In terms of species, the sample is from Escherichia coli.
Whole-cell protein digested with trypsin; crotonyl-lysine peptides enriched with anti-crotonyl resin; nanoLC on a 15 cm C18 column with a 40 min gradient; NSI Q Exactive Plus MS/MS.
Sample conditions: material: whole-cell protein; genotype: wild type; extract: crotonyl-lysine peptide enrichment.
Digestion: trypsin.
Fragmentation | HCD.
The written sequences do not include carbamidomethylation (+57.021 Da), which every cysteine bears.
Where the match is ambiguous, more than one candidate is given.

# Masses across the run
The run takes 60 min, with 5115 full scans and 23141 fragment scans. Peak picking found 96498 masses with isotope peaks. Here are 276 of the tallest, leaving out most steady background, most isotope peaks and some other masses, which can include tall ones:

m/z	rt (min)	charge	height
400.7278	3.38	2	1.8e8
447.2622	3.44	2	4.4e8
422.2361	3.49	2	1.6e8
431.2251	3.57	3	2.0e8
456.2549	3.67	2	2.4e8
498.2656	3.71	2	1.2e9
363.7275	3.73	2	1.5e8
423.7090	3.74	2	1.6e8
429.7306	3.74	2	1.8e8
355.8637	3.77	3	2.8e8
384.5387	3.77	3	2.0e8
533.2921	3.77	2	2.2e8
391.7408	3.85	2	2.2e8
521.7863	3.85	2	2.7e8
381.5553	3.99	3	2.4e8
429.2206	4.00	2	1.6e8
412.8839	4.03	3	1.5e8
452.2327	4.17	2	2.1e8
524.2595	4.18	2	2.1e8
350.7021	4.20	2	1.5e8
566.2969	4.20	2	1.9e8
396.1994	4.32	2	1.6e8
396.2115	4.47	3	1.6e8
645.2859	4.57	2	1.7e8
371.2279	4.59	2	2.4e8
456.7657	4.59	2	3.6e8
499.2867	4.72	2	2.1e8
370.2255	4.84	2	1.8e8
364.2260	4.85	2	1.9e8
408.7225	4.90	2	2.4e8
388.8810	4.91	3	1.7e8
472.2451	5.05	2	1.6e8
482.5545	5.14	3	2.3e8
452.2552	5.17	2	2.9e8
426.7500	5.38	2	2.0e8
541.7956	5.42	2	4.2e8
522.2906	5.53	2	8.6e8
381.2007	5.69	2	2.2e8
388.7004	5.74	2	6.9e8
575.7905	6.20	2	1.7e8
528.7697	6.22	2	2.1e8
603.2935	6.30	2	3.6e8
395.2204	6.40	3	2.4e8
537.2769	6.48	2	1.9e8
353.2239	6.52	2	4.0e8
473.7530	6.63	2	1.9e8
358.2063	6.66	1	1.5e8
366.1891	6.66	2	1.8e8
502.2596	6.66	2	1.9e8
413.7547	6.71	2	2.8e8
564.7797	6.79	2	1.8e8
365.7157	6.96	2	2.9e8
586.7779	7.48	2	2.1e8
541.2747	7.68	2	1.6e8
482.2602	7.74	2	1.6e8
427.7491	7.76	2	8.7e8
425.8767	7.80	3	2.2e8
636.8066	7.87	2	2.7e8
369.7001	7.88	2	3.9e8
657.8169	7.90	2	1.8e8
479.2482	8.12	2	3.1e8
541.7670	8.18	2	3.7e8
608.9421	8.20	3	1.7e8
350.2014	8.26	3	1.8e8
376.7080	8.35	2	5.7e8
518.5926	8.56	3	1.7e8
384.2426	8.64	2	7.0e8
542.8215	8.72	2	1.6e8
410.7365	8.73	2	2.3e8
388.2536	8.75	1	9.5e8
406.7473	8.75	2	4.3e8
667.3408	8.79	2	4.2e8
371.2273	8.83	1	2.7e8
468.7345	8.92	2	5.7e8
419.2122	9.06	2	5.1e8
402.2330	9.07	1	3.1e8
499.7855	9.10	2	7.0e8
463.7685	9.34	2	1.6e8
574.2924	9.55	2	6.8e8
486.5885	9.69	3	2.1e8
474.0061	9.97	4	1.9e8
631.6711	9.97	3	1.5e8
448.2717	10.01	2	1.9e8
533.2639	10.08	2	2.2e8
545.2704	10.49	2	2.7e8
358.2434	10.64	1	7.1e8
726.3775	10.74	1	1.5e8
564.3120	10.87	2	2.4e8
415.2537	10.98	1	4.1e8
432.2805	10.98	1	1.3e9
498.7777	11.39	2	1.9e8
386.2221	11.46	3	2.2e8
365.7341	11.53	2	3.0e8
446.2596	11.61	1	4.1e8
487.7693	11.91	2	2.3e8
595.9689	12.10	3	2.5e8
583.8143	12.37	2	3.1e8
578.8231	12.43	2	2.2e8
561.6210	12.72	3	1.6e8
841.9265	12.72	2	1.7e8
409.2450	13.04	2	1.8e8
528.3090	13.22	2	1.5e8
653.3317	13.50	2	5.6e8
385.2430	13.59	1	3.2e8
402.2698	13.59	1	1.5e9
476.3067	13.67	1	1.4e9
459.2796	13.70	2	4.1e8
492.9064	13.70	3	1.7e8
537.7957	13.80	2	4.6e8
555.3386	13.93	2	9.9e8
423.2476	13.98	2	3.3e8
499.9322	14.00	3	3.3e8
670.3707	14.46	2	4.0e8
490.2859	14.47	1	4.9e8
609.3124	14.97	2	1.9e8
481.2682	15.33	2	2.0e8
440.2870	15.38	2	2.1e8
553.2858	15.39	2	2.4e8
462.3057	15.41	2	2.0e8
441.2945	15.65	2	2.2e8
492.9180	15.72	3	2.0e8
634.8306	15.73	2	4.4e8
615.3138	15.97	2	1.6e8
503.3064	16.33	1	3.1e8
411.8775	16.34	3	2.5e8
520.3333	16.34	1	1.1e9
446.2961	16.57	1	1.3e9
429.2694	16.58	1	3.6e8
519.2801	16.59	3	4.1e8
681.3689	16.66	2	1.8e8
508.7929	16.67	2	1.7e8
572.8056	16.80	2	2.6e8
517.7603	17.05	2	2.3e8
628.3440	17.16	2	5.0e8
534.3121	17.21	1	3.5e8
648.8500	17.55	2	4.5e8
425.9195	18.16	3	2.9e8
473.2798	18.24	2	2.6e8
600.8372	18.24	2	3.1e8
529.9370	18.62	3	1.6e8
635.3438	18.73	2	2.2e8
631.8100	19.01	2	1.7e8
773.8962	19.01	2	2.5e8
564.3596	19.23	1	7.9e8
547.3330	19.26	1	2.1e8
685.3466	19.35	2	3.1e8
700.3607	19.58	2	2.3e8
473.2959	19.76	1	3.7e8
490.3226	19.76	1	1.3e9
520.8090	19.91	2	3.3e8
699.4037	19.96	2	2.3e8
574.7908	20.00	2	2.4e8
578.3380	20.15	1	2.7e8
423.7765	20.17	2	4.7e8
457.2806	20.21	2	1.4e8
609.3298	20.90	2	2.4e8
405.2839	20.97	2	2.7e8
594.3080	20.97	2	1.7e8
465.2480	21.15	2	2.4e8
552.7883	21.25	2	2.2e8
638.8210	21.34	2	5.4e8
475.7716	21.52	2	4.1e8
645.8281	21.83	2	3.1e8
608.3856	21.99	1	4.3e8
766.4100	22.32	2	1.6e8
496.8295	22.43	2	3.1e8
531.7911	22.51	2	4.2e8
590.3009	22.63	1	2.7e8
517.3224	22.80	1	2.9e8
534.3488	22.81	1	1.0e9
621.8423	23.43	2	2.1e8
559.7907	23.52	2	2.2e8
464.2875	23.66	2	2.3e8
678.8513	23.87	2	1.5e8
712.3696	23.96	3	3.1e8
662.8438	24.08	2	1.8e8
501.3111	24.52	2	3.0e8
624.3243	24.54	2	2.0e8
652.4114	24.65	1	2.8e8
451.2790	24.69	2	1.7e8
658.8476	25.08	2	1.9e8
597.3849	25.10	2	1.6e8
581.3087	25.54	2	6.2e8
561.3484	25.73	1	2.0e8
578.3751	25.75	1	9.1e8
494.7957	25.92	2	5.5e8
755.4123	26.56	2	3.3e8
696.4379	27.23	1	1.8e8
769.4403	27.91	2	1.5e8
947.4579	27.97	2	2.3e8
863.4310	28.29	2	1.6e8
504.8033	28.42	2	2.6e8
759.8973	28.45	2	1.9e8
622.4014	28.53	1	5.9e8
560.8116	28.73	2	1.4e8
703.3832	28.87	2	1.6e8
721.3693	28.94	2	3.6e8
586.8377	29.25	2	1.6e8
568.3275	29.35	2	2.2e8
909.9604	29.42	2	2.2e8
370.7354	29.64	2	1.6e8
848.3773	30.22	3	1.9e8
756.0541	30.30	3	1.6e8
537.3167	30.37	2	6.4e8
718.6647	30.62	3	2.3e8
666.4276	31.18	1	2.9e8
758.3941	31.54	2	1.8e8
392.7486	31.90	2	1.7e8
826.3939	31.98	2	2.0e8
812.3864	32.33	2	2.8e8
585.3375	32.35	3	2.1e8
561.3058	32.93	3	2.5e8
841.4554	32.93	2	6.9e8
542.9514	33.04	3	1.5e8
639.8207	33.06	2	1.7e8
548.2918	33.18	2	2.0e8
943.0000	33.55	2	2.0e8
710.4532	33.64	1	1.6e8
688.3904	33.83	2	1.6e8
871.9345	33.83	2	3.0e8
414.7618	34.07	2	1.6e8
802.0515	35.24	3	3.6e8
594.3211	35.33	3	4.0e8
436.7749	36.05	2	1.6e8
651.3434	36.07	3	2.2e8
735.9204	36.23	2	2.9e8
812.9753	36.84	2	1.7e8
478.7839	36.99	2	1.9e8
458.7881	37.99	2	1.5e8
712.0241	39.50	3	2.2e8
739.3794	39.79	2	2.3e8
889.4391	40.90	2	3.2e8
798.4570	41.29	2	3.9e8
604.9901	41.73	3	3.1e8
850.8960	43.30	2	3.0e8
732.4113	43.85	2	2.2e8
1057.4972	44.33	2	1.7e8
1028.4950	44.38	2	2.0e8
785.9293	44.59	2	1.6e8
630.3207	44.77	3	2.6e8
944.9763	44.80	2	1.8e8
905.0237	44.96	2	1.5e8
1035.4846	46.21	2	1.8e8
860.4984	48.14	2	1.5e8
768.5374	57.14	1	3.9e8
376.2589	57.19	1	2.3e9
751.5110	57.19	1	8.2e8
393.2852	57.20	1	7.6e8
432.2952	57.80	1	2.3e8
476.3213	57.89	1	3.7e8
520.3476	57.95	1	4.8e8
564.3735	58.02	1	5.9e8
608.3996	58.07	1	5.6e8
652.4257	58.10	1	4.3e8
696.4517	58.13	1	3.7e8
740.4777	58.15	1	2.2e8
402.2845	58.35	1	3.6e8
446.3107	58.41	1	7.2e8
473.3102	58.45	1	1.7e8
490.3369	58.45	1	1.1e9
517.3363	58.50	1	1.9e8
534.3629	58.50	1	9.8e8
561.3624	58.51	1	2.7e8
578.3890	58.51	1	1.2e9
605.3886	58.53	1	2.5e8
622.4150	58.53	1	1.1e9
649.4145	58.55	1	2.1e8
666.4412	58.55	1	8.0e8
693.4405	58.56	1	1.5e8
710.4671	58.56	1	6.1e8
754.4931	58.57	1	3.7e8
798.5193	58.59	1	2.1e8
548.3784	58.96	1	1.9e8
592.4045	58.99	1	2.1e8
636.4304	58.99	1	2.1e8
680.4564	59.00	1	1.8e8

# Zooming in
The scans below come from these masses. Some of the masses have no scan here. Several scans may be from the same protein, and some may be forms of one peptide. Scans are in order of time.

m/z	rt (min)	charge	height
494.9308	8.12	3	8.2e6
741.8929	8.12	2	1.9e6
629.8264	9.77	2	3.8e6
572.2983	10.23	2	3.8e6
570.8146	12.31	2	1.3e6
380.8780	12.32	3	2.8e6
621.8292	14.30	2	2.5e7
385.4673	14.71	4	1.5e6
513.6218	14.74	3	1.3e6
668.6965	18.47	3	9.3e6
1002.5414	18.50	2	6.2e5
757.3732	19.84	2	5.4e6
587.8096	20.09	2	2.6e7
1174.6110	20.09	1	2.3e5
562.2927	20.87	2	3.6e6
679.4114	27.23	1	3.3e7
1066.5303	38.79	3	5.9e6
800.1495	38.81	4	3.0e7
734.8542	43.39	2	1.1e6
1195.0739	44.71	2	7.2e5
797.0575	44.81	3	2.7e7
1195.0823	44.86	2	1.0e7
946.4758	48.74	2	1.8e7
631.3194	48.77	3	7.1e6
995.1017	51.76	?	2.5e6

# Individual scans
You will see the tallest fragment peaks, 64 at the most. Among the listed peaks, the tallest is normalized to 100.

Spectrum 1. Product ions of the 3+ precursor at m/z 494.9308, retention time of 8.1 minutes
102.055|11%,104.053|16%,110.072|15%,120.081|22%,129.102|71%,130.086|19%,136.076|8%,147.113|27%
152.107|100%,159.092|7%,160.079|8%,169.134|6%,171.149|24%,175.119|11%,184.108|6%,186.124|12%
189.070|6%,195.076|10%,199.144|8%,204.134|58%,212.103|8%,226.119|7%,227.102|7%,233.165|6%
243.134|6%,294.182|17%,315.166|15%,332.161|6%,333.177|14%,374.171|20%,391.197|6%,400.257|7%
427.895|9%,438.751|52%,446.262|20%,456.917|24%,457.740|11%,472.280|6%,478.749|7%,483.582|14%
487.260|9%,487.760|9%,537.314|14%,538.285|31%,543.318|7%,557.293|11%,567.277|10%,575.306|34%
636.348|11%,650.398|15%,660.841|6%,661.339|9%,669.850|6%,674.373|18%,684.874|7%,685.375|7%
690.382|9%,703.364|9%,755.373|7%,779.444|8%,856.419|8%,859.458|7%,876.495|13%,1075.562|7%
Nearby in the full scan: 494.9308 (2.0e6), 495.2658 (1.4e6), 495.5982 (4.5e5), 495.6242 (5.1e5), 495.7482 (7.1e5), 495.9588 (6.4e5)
Matches:
1) NPK(cr)TGDKVELEGK (prob. 99%)
Peak assignments:
102.055	imm. E
129.102	y1-H2O
130.086	y1-NH3
147.113	y1
184.108	a2
186.124	y2-H2O
195.076	b2-NH3
204.134	y2
212.103	b2
315.166	y3-H2O
332.161	b6-H2O 2+
333.177	y3
391.197	b3-NH3
446.262	y4
456.917	y12 3+
487.760	y9 2+
538.285	y10 2+
557.293	y5-H2O
567.277	internal-PK(cr)TGD
575.306	y5
636.348	y11 2+
674.373	y6
684.874	y12 2+
685.375	y12 2+ iso1
1075.562	y10

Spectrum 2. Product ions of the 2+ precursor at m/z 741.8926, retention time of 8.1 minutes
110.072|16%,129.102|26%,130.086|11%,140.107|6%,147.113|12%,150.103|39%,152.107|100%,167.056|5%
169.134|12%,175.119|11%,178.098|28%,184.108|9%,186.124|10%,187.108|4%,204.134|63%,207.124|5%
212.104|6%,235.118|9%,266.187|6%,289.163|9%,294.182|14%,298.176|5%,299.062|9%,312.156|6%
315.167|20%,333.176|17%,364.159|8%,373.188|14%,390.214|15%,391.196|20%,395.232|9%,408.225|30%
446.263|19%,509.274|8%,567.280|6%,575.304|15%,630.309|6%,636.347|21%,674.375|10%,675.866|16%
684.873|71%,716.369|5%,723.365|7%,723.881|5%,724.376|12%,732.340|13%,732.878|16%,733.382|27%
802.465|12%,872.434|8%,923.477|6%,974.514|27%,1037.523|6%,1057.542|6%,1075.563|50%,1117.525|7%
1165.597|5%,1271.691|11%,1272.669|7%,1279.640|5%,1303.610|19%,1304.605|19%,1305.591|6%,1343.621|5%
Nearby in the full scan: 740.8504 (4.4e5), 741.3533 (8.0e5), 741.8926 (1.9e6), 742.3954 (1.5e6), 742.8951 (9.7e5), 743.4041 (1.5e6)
The same neutral mass as scan 1, at another charge and at about the same time. The peaks in common include scan 1's y2, y3, y4, y5, y6, y10, y11 2+ and y12 2+.
Matches:
1) NPK(cr)TGDKVELEGK (prob. 99%)
Peak assignments:
129.102	y1-H2O
130.086	y1-NH3
147.113	y1
184.108	a2
186.124	y2-H2O
187.108	y2-NH3
204.134	y2
212.104	b2
266.187	internal-PK(cr)-CO
294.182	internal-PK(cr)
298.176	internal-K(cr)T
315.167	y3-H2O
333.176	y3
390.214	b3-H2O
391.196	b3-NH3
395.232	internal-PK(cr)T
408.225	b3
446.263	y4
509.274	b4
567.280	internal-PK(cr)TGD
575.304	y5
636.347	y11 2+
674.375	y6
675.866	y12-H2O 2+
684.873	y12 2+
732.878	parent-H2O 2+
733.382	parent-NH3 2+
802.465	y7
974.514	y9
1037.523	b9
1057.542	y10-H2O
1075.563	y10
1271.691	y11
1279.640	b11

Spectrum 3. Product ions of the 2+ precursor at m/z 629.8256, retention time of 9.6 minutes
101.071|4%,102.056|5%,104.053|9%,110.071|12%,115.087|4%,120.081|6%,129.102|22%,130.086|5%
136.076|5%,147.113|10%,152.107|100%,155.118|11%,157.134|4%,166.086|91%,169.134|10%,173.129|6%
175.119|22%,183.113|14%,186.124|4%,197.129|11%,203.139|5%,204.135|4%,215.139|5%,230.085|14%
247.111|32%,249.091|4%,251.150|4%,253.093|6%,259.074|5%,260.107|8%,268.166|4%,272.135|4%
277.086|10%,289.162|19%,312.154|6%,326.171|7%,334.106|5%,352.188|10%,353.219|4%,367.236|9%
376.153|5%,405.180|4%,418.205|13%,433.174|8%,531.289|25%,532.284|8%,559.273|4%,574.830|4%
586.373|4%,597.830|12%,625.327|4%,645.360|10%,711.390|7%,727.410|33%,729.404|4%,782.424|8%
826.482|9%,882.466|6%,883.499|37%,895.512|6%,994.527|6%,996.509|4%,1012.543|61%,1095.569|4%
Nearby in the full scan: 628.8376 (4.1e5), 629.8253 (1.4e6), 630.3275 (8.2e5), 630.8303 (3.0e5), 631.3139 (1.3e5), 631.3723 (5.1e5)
Matches:
1) VM(ox)EGVK(cr)LENR (prob. 99%)
Peak assignments:
102.056	imm. E
104.053	imm. M
175.119	y1
183.113	b2-CH4SO
247.111	b2
272.135	y2-NH3
289.162	y2
312.154	b3-CH4SO
334.106	internal-M(ox)EG
353.219	internal-GVK(cr)
376.153	b3
405.180	a4
418.205	y3
433.174	b4
531.289	y4
597.830	parent-CH4SO 2+
727.410	y5
826.482	y6
883.499	y7
994.527	y8-H2O
1012.543	y8

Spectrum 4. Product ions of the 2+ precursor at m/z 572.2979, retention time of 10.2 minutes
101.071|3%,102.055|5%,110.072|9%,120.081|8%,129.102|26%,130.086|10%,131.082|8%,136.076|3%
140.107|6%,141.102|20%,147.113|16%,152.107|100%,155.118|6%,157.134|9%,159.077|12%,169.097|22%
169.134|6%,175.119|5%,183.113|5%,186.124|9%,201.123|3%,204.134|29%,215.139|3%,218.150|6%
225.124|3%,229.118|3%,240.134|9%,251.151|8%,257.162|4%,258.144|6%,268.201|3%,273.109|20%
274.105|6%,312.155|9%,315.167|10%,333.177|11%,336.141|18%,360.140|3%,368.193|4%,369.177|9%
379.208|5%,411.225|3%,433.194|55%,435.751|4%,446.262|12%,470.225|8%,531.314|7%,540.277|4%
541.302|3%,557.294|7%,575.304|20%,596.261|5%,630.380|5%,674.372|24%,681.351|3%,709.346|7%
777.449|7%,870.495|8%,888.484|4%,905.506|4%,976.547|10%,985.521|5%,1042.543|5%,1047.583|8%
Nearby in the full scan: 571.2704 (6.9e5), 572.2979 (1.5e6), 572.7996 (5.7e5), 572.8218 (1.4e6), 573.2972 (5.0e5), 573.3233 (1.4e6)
Against scan 1, this peptide measures about 339.19 Da lighter. Shared peaks include scan 1's y1, y2, y3, y4, y5 and y6.
Matches:
1) TGDK(cr)VELEGK (prob. 99%)
Peak assignments:
102.055	imm. E
129.102	y1-H2O
130.086	y1-NH3
131.082	a2
147.113	y1
159.077	b2
186.124	y2-H2O
204.134	y2
274.105	b3
315.167	y3-H2O
333.177	y3
369.177	internal-GDK(cr)
411.225	internal-DK(cr)V
435.751	y7 2+
446.262	y4
470.225	b4
557.294	y5-H2O
575.304	y5
674.372	y6
870.495	y7
985.521	y8
1042.543	y9

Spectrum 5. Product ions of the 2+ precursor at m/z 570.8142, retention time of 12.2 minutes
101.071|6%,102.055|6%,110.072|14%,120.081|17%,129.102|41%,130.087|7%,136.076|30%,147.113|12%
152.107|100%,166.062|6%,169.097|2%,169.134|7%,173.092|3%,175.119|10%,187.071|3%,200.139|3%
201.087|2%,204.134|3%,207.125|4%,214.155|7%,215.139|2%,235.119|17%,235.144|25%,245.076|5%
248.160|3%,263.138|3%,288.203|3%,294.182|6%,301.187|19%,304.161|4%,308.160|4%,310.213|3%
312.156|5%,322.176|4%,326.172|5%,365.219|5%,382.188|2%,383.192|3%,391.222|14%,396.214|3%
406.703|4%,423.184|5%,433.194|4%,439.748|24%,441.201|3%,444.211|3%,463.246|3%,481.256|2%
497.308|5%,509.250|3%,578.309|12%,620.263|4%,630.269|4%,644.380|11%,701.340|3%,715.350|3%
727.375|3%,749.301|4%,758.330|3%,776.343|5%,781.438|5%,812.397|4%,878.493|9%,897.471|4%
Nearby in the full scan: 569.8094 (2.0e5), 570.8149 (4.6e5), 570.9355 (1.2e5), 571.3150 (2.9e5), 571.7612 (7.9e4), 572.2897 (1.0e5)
Matches:
1) YVPHFK(cr)PGK (prob. 99%)
Peak assignments:
110.072	imm. H
120.081	imm. F
129.102	y1-H2O
130.087	y1-NH3
136.076	imm. Y
147.113	y1
204.134	y2
235.144	a2
263.138	b2
301.187	y3
382.188	internal-PHF
391.222	y6 2+
439.748	y7 2+
481.256	internal-HFK(cr)
497.308	y4
578.309	internal-PHFK(cr)
644.380	y5
781.438	y6
878.493	y7

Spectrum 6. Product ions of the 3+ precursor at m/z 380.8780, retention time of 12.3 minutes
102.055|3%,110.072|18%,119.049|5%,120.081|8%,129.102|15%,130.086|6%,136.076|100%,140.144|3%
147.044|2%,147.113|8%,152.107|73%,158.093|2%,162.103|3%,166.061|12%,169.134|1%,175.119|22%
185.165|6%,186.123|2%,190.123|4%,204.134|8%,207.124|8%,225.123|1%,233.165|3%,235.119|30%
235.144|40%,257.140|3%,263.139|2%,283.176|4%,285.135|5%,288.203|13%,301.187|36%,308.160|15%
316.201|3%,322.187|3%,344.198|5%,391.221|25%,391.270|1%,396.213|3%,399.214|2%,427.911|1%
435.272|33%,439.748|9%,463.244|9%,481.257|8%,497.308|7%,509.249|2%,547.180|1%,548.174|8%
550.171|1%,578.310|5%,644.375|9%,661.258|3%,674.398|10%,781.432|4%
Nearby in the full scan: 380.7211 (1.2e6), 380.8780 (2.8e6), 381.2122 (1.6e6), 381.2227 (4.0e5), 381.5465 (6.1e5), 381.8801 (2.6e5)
Same neutral mass as scan 5, in a different charge state and at about the same time. The peaks in common include that scan's y1, y2, y3, y4, y5, y6, y6 2+ and y7 2+.
Matches:
1) YVPHFK(cr)PGK (prob. 99%)
Peak assignments:
110.072	imm. H
120.081	imm. F
129.102	y1-H2O
130.086	y1-NH3
136.076	imm. Y
147.113	y1
186.123	y2-H2O
204.134	y2
207.124	internal-PH-CO
235.119	internal-PH
235.144	a2
257.140	internal-HF-CO
263.139	b2
283.176	y3-H2O
285.135	internal-HF
301.187	y3
316.201	internal-FK(cr)-CO
344.198	internal-FK(cr)
391.221	y6 2+
439.748	y7 2+
481.257	internal-HFK(cr)
497.308	y4
578.310	internal-PHFK(cr)
644.375	y5
781.432	y6

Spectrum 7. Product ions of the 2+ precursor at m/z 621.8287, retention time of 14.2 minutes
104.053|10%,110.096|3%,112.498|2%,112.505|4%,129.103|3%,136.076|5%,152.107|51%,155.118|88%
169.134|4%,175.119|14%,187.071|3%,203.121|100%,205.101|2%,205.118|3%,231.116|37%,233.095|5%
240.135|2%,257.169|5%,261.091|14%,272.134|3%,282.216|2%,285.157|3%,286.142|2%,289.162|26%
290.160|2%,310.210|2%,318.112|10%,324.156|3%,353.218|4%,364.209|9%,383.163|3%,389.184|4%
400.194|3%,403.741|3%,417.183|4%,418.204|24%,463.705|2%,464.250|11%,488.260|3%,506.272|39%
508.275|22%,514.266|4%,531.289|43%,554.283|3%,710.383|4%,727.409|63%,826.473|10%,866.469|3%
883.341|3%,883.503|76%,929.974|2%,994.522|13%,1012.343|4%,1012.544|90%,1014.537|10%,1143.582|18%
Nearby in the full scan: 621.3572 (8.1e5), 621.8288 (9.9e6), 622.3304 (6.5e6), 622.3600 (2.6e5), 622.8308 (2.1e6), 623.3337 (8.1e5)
Against scan 3, the neutral mass is about 15.99 Da lighter. Recurring here: scan 3's y1, y2, y3, y4, y5, y6, y7 and y8. Shifted by that mass: that scan's b2 to 231.116, b4 to 417.183.
Matches:
1) VMEGVK(cr)LENR (prob. 99%)
Peak assignments:
104.053	imm. M
175.119	y1
187.071	internal-EG
203.121	a2
231.116	b2
233.095	internal-ME-CO
261.091	internal-ME
272.134	y2-NH3
282.216	internal-K(cr)L-CO
286.142	internal-EGV
289.162	y2
310.210	internal-K(cr)L
318.112	internal-MEG
353.218	internal-GVK(cr)
364.209	y5 2+
389.184	a4
400.194	y3-H2O
417.183	b4
418.204	y3
514.266	y4-NH3
531.289	y4
710.383	y5-NH3
727.409	y5
826.473	y6
866.469	y7-NH3
883.503	y7
1012.544	y8
1143.582	y9

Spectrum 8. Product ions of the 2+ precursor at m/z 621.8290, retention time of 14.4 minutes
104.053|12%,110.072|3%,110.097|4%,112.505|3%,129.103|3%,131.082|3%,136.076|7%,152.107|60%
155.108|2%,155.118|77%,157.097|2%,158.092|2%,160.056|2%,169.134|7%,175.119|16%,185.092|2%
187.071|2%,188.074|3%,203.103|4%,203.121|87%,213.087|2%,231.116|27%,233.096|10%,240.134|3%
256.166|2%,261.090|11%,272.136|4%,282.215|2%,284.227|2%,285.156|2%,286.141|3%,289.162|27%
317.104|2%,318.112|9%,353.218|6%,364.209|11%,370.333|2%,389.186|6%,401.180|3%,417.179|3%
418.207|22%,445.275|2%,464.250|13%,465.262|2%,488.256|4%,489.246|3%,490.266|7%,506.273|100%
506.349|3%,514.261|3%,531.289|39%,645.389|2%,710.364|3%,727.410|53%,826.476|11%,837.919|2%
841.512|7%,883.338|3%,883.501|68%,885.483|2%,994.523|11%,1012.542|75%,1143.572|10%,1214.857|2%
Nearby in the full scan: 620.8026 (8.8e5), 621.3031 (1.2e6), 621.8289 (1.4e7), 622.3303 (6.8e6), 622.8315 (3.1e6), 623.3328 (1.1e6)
Same precursor as scan 7 and at about the same time. Shared peaks include that scan's y2, y3, y4, y5, y5 2+, y6, y7 and y8.
Matches:
1) VMEGVK(cr)LENR (prob. 99%)
Peak assignments:
104.053	imm. M
129.103	internal-GV-CO
157.097	internal-GV
158.092	y1-NH3
175.119	y1
187.071	internal-EG
203.121	a2
231.116	b2
233.096	internal-ME-CO
261.090	internal-ME
272.136	y2-NH3
286.141	internal-EGV
289.162	y2
318.112	internal-MEG
353.218	internal-GVK(cr)
364.209	y5 2+
389.186	a4
401.180	y3-NH3
417.179	b4
418.207	y3
514.261	y4-NH3
531.289	y4
727.410	y5
826.476	y6
883.501	y7
1012.542	y8

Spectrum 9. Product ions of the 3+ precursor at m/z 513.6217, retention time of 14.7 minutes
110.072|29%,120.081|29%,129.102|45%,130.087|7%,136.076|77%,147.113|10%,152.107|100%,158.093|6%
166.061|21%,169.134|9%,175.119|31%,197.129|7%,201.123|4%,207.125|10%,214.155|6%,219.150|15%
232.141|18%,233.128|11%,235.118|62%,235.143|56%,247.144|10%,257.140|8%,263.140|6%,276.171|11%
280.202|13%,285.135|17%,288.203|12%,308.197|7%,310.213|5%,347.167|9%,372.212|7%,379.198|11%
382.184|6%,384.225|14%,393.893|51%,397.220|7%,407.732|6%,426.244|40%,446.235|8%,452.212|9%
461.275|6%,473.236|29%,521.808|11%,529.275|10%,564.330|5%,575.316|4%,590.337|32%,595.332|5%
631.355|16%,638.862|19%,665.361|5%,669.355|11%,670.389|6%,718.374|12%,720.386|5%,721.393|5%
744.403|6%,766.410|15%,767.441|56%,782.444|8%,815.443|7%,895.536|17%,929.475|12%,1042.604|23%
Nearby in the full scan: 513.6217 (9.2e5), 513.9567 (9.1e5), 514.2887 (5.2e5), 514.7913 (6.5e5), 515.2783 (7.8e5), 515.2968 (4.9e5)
Against scan 5, the neutral mass is about 398.23 Da heavier. The peaks in common include that scan's b2. Moved by the same mass, divided by the ion's charge: scan 5's y4 to 895.536 (y7 here), y5 to 1042.604 (y8 here), y6 2+ to 590.337 (y9 2+ here), y7 2+ to 638.862 (y10 2+ here).
Matches:
1) YVPHFKPGK(cr)ELR (prob. 99%)
Peak assignments:
110.072	imm. H
120.081	imm. F
136.076	imm. Y
158.093	y1-NH3
175.119	y1
235.143	a2
263.140	b2
288.203	y2
384.225	y6 2+
393.893	y9 3+
426.244	y10 3+
521.808	y8 2+
590.337	y9 2+
638.862	y10 2+
670.389	y5
767.441	y6
895.536	y7
1042.604	y8

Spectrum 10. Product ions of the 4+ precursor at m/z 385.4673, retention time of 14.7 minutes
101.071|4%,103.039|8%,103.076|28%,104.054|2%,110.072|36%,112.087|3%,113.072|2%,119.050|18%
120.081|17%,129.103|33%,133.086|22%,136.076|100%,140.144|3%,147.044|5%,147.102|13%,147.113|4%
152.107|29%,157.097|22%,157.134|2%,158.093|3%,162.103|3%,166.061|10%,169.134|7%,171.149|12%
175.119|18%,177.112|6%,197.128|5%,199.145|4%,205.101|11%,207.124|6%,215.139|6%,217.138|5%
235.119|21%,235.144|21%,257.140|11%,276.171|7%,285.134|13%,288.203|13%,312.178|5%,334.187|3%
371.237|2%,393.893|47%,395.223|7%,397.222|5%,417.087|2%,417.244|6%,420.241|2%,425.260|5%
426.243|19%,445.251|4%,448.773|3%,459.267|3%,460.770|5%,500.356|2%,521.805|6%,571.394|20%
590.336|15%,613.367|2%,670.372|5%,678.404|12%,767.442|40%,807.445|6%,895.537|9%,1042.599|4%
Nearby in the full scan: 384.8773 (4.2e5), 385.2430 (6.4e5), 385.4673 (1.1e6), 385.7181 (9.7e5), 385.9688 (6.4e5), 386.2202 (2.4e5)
The same neutral mass as scan 9, at another charge and at about the same time. Shared peaks include that scan's y2, y6, y7, y8, y8 2+, y9 2+, y9 3+ and y10 3+.
Matches:
1) YVPHFKPGK(cr)ELR (prob. 99%)
Peak assignments:
110.072	imm. H
112.087	imm. R-NH3
120.081	imm. F
136.076	imm. Y
158.093	y1-NH3
169.134	internal-VP-CO
175.119	y1
197.128	internal-VP
207.124	internal-PH-CO
235.119	internal-PH
235.144	a2
257.140	internal-HF-CO
276.171	internal-FK
285.134	internal-HF
288.203	y2
334.187	internal-VPH
393.893	y9 3+
417.244	y3
426.243	y10 3+
459.267	y11 3+
521.805	y8 2+
590.336	y9 2+
613.367	y4
767.442	y6
895.537	y7
1042.599	y8

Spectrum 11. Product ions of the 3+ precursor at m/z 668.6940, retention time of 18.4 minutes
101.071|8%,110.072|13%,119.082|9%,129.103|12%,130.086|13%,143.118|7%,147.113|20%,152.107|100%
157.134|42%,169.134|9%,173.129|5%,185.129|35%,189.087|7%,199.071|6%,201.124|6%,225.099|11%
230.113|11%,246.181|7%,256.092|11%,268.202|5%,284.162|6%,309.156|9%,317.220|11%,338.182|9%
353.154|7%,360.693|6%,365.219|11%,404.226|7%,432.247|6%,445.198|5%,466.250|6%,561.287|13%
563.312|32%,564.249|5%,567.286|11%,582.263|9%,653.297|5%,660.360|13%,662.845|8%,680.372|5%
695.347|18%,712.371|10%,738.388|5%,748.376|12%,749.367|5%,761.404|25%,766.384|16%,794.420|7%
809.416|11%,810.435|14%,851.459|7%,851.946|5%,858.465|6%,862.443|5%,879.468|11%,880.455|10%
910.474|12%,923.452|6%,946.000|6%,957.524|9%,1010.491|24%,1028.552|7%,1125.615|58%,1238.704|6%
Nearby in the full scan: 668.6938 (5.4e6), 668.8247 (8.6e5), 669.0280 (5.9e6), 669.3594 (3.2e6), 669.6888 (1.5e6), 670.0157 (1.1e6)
Matches:
1) LATQQSHIPAK(cr)TVEDAVK (prob. 99%)
Peak assignments:
101.071	imm. Q
110.072	imm. H
129.103	y1-H2O
130.086	y1-NH3
147.113	y1
157.134	a2
173.129	internal-TV-CO
185.129	b2
201.124	internal-TV
225.099	internal-SH
230.113	internal-TQ
246.181	y2
317.220	y3
338.182	internal-SHI
353.154	internal-QSH
365.219	internal-PAK(cr)
432.247	y4
561.287	y5
563.312	y10 2+
660.360	y6
738.388	a7
748.376	b7-H2O
761.404	y7
766.384	b7
862.443	b8-NH3
879.468	b8
910.474	y16 2+
946.000	y17 2+
957.524	y8
1125.615	y10
1238.704	y11

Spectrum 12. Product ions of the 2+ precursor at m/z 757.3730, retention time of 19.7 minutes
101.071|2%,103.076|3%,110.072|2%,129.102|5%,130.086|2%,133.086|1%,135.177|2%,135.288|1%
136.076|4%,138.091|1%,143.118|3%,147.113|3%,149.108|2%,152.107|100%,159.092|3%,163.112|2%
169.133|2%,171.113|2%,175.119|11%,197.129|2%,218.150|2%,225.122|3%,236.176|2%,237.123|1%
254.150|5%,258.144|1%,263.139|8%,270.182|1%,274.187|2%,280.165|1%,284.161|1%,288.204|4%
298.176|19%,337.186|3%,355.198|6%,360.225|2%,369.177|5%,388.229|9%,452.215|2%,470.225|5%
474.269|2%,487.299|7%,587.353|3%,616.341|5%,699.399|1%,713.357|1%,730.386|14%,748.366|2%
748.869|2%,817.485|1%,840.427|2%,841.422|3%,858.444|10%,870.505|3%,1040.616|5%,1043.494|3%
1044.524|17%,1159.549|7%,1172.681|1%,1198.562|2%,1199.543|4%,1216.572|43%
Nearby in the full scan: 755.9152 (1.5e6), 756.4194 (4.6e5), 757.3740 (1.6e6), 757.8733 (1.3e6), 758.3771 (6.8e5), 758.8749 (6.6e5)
Matches:
1) TK(cr)GDWQNEVNVR (prob. 90%)
Peak assignments:
101.071	imm. Q
159.092	imm. W
175.119	y1
254.150	internal-K(cr)G
270.182	a2
274.187	y2
280.165	b2-H2O
298.176	b2
337.186	b3-H2O
355.198	b3
369.177	internal-K(cr)GD
388.229	y3
452.215	b4-H2O
470.225	b4
487.299	y4
616.341	y5
713.357	y6-NH3
730.386	y6
748.366	parent-H2O 2+
748.869	parent-H2O 2+ iso1
840.427	y7-H2O
841.422	y7-NH3
858.444	y7
1044.524	y8
1159.549	y9
1198.562	y10-H2O
1199.543	y10-NH3
1216.572	y10

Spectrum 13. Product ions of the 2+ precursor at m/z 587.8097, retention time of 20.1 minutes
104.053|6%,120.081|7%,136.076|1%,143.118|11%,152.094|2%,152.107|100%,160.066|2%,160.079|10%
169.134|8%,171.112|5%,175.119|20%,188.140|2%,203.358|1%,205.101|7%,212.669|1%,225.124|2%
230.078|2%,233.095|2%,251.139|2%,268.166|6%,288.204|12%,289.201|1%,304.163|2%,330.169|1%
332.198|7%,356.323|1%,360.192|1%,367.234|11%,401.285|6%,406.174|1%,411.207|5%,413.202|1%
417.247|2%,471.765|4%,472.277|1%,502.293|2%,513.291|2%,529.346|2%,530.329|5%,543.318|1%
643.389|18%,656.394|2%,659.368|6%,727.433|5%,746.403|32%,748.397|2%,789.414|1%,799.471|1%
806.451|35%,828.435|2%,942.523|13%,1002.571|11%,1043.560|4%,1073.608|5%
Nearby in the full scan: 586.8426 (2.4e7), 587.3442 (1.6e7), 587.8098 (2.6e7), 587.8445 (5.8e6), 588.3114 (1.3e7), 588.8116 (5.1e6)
Matches:
1) MTK(cr)SELIER (prob. 99%)
Peak assignments:
104.053	imm. M
175.119	y1
205.101	a2
233.095	b2
304.163	y2
411.207	b3-H2O
413.202	internal-K(cr)SE
417.247	y3
471.765	y7 2+
513.291	y8-H2O 2+
530.329	y4
659.368	y5
746.403	y6
942.523	y7
1043.560	y8

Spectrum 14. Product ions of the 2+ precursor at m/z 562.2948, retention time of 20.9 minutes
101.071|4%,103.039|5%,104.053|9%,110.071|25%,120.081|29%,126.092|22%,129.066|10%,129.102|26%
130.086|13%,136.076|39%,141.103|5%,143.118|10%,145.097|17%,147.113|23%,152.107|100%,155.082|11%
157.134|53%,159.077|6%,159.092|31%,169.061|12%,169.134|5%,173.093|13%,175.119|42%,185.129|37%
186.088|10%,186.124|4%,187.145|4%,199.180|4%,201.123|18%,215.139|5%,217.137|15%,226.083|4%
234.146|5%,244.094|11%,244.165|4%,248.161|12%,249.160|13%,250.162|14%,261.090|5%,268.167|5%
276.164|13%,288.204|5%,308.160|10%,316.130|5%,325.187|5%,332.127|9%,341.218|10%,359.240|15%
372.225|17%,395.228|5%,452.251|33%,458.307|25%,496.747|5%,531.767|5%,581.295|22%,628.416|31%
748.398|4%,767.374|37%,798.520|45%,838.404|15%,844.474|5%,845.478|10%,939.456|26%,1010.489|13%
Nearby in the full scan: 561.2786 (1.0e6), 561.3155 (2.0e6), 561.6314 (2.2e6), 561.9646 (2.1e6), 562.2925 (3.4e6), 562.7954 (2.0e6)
Matches:
1) LATAWEGFTK (prob. 99%)
Peak assignments:
120.081	imm. F
129.102	y1-H2O
130.086	y1-NH3
147.113	y1
157.134	a2
159.092	imm. W
185.129	b2
248.161	y2
268.167	b3-H2O
395.228	y3
452.251	y4
496.747	y9-H2O 2+
581.295	y5
767.374	y6
838.404	y7
939.456	y8
1010.489	y9

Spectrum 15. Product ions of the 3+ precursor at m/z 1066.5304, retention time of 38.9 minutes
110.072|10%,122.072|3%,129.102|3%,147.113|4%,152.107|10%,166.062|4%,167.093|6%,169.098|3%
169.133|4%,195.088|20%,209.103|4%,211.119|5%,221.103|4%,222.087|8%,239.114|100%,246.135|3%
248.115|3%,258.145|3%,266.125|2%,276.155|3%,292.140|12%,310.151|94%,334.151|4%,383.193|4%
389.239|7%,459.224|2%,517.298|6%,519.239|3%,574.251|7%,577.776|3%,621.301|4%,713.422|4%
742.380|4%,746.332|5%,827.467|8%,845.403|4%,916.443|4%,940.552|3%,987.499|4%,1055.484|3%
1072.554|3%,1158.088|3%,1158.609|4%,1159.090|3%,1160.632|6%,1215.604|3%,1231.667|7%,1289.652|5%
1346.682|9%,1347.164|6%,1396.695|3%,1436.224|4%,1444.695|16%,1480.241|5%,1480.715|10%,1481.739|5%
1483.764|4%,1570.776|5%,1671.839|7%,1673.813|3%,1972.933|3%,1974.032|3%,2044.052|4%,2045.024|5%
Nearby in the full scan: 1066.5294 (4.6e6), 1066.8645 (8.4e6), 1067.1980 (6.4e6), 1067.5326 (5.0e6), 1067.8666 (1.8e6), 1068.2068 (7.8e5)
Matches:
1) THAPVDFDTAVASTITSHDAGYINK(cr)QLEK (prob. 99%)
Peak assignments:
110.072	imm. H
129.102	y1-H2O
147.113	y1
169.098	internal-AP
209.103	internal-HA
211.119	a2
221.103	b2-H2O
239.114	b2
258.145	y2-H2O
276.155	y2
292.140	b3-H2O
310.151	b3
383.193	internal-APVD
389.239	y3
459.224	internal-PVDF
517.298	y4
519.239	b10-H2O 2+
574.251	internal-PVDFD
577.776	b11 2+
621.301	b6
713.422	y5
742.380	y12 2+
827.467	y6
940.552	y7
1055.484	b10
1158.088	y21 2+
1160.632	y9
1215.604	y22 2+
1231.667	y10
1346.682	y11
1436.224	y26-NH3 2+
1480.241	y27 2+
1483.764	y12
1570.776	y13
1671.839	y14
2044.052	y18

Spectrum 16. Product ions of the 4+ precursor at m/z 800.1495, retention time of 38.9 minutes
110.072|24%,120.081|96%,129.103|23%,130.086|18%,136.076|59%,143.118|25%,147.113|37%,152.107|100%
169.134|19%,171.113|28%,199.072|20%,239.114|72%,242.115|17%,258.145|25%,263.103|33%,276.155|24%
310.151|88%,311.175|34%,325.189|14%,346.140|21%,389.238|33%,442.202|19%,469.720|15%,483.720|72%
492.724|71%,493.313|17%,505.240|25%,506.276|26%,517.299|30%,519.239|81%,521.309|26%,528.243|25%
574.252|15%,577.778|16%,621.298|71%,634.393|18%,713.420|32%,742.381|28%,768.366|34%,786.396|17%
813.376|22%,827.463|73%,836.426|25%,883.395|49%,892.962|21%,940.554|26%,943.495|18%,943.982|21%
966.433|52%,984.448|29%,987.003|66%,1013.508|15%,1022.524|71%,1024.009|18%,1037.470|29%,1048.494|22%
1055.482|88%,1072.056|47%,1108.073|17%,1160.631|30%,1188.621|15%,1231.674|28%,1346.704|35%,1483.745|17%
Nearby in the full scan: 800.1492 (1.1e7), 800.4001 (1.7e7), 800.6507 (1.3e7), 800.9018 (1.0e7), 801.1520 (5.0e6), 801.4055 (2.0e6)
Same neutral mass as scan 15, in a different charge state and at about the same time. Recurring here: that scan's y5, y6, y7, y9, y10, y11, y12 and y12 2+.
Matches:
1) THAPVDFDTAVASTITSHDAGYINK(cr)QLEK (prob. 99%)
Peak assignments:
110.072	imm. H
120.081	imm. F
129.103	y1-H2O
130.086	y1-NH3
136.076	imm. Y
143.118	internal-AV-CO
147.113	y1
171.113	internal-AV
239.114	b2
258.145	y2-H2O
263.103	internal-DF
276.155	y2
310.151	b3
325.189	internal-K(cr)Q
389.238	y3
442.202	b8 2+
483.720	b9-H2O 2+
492.724	b9 2+
506.276	b5
517.299	y4
519.239	b10-H2O 2+
528.243	b10 2+
574.252	internal-PVDFD
577.778	b11 2+
621.298	b6
713.420	y5
742.381	y12 2+
768.366	b7
827.463	y6
836.426	y14 2+
883.395	b8
892.962	y15 2+
940.554	y7
943.495	y16 2+
966.433	b9-H2O
984.448	b9
987.003	y17 2+
1013.508	y18-H2O 2+
1022.524	y18 2+
1037.470	b10-H2O
1055.482	b10
1072.056	y19 2+
1160.631	y9
1231.674	y10
1346.704	y11
1483.745	y12

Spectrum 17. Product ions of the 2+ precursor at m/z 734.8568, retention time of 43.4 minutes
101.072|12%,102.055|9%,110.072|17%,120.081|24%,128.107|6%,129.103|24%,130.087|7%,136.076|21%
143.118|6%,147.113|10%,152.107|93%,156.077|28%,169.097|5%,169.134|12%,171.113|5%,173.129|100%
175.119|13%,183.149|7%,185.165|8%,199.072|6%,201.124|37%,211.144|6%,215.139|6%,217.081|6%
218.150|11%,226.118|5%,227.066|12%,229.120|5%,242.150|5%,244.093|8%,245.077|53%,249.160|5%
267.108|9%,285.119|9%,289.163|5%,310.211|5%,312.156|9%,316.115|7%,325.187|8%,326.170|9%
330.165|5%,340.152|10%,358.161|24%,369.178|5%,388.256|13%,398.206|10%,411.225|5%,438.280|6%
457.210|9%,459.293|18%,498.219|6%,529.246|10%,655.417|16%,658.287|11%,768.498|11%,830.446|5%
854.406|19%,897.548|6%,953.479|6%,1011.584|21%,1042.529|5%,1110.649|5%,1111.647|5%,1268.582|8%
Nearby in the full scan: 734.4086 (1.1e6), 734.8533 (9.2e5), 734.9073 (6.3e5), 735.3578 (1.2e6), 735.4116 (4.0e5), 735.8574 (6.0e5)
Matches:
1) TVEDAVK(cr)EMLEH (prob. 90%)
Peak assignments:
102.055	imm. E
110.072	imm. H
156.077	y1
173.129	a2
201.124	b2
267.108	y2-H2O
285.119	y2
312.156	b3-H2O
316.115	internal-EDA
330.165	b3
398.206	y3
457.210	internal-K(cr)EM
498.219	b5-H2O
529.246	y4
658.287	y5
854.406	y6
953.479	y7
1268.582	y10

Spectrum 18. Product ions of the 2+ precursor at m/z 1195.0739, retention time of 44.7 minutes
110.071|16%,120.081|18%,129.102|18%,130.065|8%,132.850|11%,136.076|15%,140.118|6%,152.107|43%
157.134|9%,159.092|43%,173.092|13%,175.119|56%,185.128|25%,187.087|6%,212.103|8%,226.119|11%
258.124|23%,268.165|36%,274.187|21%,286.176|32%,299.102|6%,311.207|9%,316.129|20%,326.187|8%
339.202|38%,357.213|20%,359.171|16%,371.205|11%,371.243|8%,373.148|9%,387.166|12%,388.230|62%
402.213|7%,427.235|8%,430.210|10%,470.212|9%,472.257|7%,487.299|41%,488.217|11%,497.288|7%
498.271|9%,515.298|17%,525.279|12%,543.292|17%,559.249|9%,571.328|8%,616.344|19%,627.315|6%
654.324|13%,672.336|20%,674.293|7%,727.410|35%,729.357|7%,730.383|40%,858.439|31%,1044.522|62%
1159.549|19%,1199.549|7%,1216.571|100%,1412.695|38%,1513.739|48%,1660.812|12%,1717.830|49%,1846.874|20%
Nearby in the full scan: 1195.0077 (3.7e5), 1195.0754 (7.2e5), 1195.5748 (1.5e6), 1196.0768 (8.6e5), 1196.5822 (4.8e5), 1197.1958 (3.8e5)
Compared with scan 12, this peptide measures about 875.40 Da heavier. Shared peaks include scan 12's y3, y4, y5, y6, y7, y8, y9 and y10.
Matches:
1) LATAWEGFTK(cr)GDWQNEVNVR (prob. 90%)
Peak assignments:
120.081	imm. F
157.134	a2
159.092	imm. W
173.092	internal-AT
175.119	y1
185.128	b2
258.124	internal-AW
268.165	b3-H2O
274.187	y2
286.176	b3
316.129	internal-WE
339.202	b4-H2O
357.213	b4
359.171	internal-TAW
371.205	y3-NH3
373.148	internal-WEG
387.166	internal-AWE
388.230	y3
430.210	internal-ATAW
487.299	y4
488.217	internal-TAWE
515.298	a5
525.279	b5-H2O
543.292	b5
616.344	y5
654.324	b6-H2O
672.336	b6
729.357	b7
730.383	y6
858.439	y7
1044.522	y8
1159.549	y9
1199.549	y10-NH3
1216.571	y10
1412.695	y11
1513.739	y12
1660.812	y13
1717.830	y14
1846.874	y15

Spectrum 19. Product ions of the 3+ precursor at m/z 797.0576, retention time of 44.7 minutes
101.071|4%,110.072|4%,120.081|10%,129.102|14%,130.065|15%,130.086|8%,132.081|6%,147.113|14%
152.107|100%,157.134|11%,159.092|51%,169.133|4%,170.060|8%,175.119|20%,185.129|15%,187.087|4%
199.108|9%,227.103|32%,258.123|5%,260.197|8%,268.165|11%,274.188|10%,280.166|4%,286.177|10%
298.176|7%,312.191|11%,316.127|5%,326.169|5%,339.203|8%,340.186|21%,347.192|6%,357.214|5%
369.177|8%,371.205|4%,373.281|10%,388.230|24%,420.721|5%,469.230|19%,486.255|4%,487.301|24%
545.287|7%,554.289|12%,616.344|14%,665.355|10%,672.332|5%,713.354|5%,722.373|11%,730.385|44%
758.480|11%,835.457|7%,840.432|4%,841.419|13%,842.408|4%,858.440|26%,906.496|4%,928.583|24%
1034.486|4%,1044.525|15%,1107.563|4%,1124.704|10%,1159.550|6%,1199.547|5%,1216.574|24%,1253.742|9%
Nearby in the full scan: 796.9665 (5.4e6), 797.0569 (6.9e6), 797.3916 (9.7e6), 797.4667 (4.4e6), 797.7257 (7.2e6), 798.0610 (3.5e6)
The same neutral mass as scan 18, in a different charge state and at about the same time. Recurring here: scan 18's y3, y4, y5, y6, y7, y8, y9 and y10.
Matches:
1) LATAWEGFTK(cr)GDWQNEVNVR (prob. 99%)
Peak assignments:
101.071	imm. Q
120.081	imm. F
157.134	a2
159.092	imm. W
175.119	y1
185.129	b2
258.123	internal-AW
268.165	b3-H2O
274.188	y2
280.166	internal-TK(cr)-H2O
286.177	b3
298.176	internal-TK(cr)
316.127	internal-WE
339.203	b4-H2O
357.214	b4
369.177	internal-K(cr)GD
371.205	y3-NH3
388.230	y3
420.721	y7-H2O 2+
487.301	y4
616.344	y5
672.332	b6
713.354	y6-NH3
730.385	y6
840.432	y7-H2O
841.419	y7-NH3
858.440	y7
1044.525	y8
1159.550	y9
1199.547	y10-NH3
1216.574	y10

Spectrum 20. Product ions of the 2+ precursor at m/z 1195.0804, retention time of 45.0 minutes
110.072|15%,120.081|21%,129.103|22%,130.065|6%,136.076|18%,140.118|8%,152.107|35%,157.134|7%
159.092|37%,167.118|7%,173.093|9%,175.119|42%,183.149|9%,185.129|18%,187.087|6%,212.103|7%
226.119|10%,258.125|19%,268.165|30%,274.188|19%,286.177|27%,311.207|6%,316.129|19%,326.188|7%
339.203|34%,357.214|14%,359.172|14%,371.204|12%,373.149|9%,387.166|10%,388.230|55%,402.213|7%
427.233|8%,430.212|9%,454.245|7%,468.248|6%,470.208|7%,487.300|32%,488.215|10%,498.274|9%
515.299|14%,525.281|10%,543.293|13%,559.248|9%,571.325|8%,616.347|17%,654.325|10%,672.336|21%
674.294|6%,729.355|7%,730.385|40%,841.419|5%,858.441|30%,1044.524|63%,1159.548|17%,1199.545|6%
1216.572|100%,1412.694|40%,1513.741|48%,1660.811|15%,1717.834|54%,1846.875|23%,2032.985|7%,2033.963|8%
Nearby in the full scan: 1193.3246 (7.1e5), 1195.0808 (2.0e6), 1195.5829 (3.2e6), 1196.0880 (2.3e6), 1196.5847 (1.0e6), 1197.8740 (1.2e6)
Same neutral mass as scan 19, at another charge and at about the same time. Shared peaks include scan 19's y3, y4, y5, y6, y7, y8, y9 and y10.
Matches:
1) LATAWEGFTK(cr)GDWQNEVNVR (prob. 99%)
Peak assignments:
120.081	imm. F
157.134	a2
159.092	imm. W
167.118	b2-H2O
173.093	internal-AT
175.119	y1
185.129	b2
258.125	internal-AW
268.165	b3-H2O
274.188	y2
286.177	b3
316.129	internal-WE
339.203	b4-H2O
357.214	b4
359.172	internal-TAW
371.204	y3-NH3
373.149	internal-WEG
387.166	internal-AWE
388.230	y3
430.212	internal-ATAW
487.300	y4
488.215	internal-TAWE
515.299	a5
525.281	b5-H2O
543.293	b5
616.347	y5
654.325	b6-H2O
672.336	b6
729.355	b7
730.385	y6
841.419	y7-NH3
858.441	y7
1044.524	y8
1159.548	y9
1199.545	y10-NH3
1216.572	y10
1412.694	y11
1513.741	y12
1660.811	y13
1717.834	y14
1846.875	y15

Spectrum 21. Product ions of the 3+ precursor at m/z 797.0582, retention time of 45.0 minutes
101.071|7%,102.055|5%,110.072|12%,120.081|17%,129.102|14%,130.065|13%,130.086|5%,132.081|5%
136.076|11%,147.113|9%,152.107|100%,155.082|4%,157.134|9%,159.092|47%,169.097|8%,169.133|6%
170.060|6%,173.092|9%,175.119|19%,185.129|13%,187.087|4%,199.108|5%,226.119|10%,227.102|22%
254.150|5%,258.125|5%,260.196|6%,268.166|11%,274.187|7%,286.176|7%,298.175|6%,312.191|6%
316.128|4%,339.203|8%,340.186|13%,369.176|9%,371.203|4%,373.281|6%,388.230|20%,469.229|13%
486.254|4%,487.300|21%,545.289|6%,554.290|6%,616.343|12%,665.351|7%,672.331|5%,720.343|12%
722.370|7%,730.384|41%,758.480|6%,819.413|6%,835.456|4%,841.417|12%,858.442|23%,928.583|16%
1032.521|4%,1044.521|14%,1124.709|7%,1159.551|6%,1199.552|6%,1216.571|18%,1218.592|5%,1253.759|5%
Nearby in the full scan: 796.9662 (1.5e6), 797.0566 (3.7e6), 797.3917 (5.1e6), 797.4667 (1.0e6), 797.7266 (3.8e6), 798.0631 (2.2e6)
Same precursor as scan 19 and at about the same time. The peaks in common include scan 19's y3, y4, y5, y6, y7, y8, y9 and y10.
Matches:
1) LATAWEGFTK(cr)GDWQNEVNVR (prob. 99%)
Peak assignments:
101.071	imm. Q
102.055	imm. E
120.081	imm. F
155.082	internal-AT-H2O
157.134	a2
159.092	imm. W
173.092	internal-AT
175.119	y1
185.129	b2
254.150	internal-K(cr)G
258.125	internal-AW
268.166	b3-H2O
274.187	y2
286.176	b3
298.175	internal-TK(cr)
316.128	internal-WE
339.203	b4-H2O
369.176	internal-K(cr)GD
371.203	y3-NH3
388.230	y3
487.300	y4
616.343	y5
672.331	b6
730.384	y6
841.417	y7-NH3
858.442	y7
1044.521	y8
1159.551	y9
1199.552	y10-NH3
1216.571	y10

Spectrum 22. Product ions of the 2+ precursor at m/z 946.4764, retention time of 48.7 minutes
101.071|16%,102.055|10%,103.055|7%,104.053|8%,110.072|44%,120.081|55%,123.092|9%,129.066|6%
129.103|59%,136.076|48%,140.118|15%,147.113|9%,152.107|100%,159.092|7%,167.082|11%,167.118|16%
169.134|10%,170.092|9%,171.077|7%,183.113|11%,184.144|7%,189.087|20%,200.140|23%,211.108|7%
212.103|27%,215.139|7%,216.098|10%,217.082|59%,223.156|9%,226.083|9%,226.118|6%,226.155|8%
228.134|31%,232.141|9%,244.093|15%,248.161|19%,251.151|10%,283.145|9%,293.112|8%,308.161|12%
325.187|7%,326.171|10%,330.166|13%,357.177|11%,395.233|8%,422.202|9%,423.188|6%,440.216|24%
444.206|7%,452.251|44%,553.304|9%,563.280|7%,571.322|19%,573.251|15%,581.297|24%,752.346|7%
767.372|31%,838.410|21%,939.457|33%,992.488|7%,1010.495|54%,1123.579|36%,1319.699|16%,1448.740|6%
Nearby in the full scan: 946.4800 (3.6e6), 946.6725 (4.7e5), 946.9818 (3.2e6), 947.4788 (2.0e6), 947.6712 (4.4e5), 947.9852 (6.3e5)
Against scan 14, the neutral mass is about 768.36 Da heavier. Recurring here: that scan's y2, y3, y4, y5, y6, y7, y8 and y9.
Matches:
1) SELNEK(cr)LATAWEGFTK (prob. 99%)
Peak assignments:
102.055	imm. E
120.081	imm. F
129.103	y1-H2O
147.113	y1
159.092	imm. W
189.087	a2
200.140	internal-LN-CO
216.098	internal-NE-CO
217.082	b2
226.083	internal-NE-H2O
228.134	internal-LN
244.093	internal-NE
248.161	y2
308.161	internal-EK(cr)-H2O
326.171	internal-EK(cr)
330.166	b3
357.177	internal-ELN
395.233	y3
422.202	internal-NEK(cr)-H2O
440.216	internal-NEK(cr)
444.206	b4
452.251	y4
563.280	y5-H2O
573.251	b5
581.297	y5
752.346	b6-NH3
767.372	y6
838.410	y7
939.457	y8
992.488	y9-H2O
1010.495	y9
1123.579	y10
1319.699	y11
1448.740	y12

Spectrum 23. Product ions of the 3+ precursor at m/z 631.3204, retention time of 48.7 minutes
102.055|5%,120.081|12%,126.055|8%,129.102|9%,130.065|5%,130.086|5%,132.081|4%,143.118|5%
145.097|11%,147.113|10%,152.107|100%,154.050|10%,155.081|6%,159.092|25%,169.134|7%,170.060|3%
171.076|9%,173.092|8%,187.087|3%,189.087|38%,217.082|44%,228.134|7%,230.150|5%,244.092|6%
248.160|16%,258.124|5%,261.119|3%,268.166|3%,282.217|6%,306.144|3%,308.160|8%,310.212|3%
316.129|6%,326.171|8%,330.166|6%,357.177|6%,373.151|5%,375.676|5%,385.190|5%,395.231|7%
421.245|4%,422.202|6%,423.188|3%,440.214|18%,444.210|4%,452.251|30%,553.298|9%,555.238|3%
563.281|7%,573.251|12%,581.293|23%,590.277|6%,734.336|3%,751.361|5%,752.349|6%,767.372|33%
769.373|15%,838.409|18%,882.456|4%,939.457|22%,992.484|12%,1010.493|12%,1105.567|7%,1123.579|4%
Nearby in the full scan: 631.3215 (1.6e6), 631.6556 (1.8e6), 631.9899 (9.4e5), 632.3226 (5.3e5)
Same neutral mass as scan 22, in a different charge state and at about the same time. Shared peaks include scan 22's y3, y4, y5, y6, y7, y8, y9 and y10.
Matches:
1) SELNEK(cr)LATAWEGFTK (prob. 99%)
Peak assignments:
102.055	imm. E
120.081	imm. F
129.102	y1-H2O
130.086	y1-NH3
145.097	internal-AT-CO
147.113	y1
155.081	internal-AT-H2O
159.092	imm. W
173.092	internal-AT
189.087	a2
217.082	b2
228.134	internal-LN
230.150	y2-H2O
244.092	internal-NE
248.160	y2
258.124	internal-AW
282.217	internal-K(cr)L-CO
306.144	internal-GFT
308.160	internal-EK(cr)-H2O
310.212	internal-K(cr)L
316.129	internal-WE
326.171	internal-EK(cr)
330.166	b3
357.177	internal-ELN
373.151	internal-WEG
375.676	y6-NH3 2+
385.190	b6 2+
395.231	y3
422.202	internal-NEK(cr)-H2O
440.214	internal-NEK(cr)
444.210	b4
452.251	y4
553.298	internal-LNEK(cr)
555.238	b5-H2O
563.281	y5-H2O
573.251	b5
581.293	y5
751.361	b6-H2O
752.349	b6-NH3
767.372	y6
769.373	b6
838.409	y7
882.456	b7
939.457	y8
992.484	y9-H2O
1010.493	y9
1105.567	y10-H2O
1123.579	y10

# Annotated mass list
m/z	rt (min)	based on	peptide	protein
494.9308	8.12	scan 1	NPK(cr)TGDKVELEGK	ihfB
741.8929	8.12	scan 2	NPK(cr)TGDKVELEGK	ihfB
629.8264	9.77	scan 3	VM(ox)EGVK(cr)LENR	pflB
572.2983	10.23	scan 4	TGDK(cr)VELEGK	ihfB
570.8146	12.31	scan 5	YVPHFK(cr)PGK	ihfB
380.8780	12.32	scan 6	YVPHFK(cr)PGK	ihfB
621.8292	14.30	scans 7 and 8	VMEGVK(cr)LENR	pflB
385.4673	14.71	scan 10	YVPHFKPGK(cr)ELR	ihfB
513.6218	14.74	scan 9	YVPHFKPGK(cr)ELR	ihfB
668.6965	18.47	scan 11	LATQQSHIPAK(cr)TVEDAVK	ihfB
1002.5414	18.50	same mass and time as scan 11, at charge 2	LATQQSHIPAK(cr)TVEDAVK	ihfB
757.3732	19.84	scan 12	TK(cr)GDWQNEVNVR	pflB
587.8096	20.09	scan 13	MTK(cr)SELIER	ihfB
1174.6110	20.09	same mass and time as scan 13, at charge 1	MTK(cr)SELIER	ihfB
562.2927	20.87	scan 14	LATAWEGFTK	pflB
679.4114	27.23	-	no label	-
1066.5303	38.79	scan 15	THAPVDFDTAVASTITSHDAGYINK(cr)QLEK	pflB
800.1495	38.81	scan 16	THAPVDFDTAVASTITSHDAGYINK(cr)QLEK	pflB
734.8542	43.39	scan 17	TVEDAVK(cr)EMLEH	ihfB
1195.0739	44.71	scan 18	LATAWEGFTK(cr)GDWQNEVNVR	pflB
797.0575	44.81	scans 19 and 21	LATAWEGFTK(cr)GDWQNEVNVR	pflB
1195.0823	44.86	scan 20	LATAWEGFTK(cr)GDWQNEVNVR	pflB
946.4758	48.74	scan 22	SELNEK(cr)LATAWEGFTK	pflB
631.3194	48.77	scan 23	SELNEK(cr)LATAWEGFTK	pflB
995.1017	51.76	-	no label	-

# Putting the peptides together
- Scans 1, 2, 4, 5, 6, 9, 10, 11, 13 and 17: 7 peptides of Integration host factor subunit beta (ihfB, P0A6Y3). These scans cover residues 1-32 and 63-87 of its 94 residues.
- Scans 3, 7, 8, 12, 14, 15, 16, 18, 19, 20, 21, 22 and 23: 6 peptides of Formate acetyltransferase 1 (pflB, P09373). These scans cover residues 2-27 and 58-96 of its 760 residues.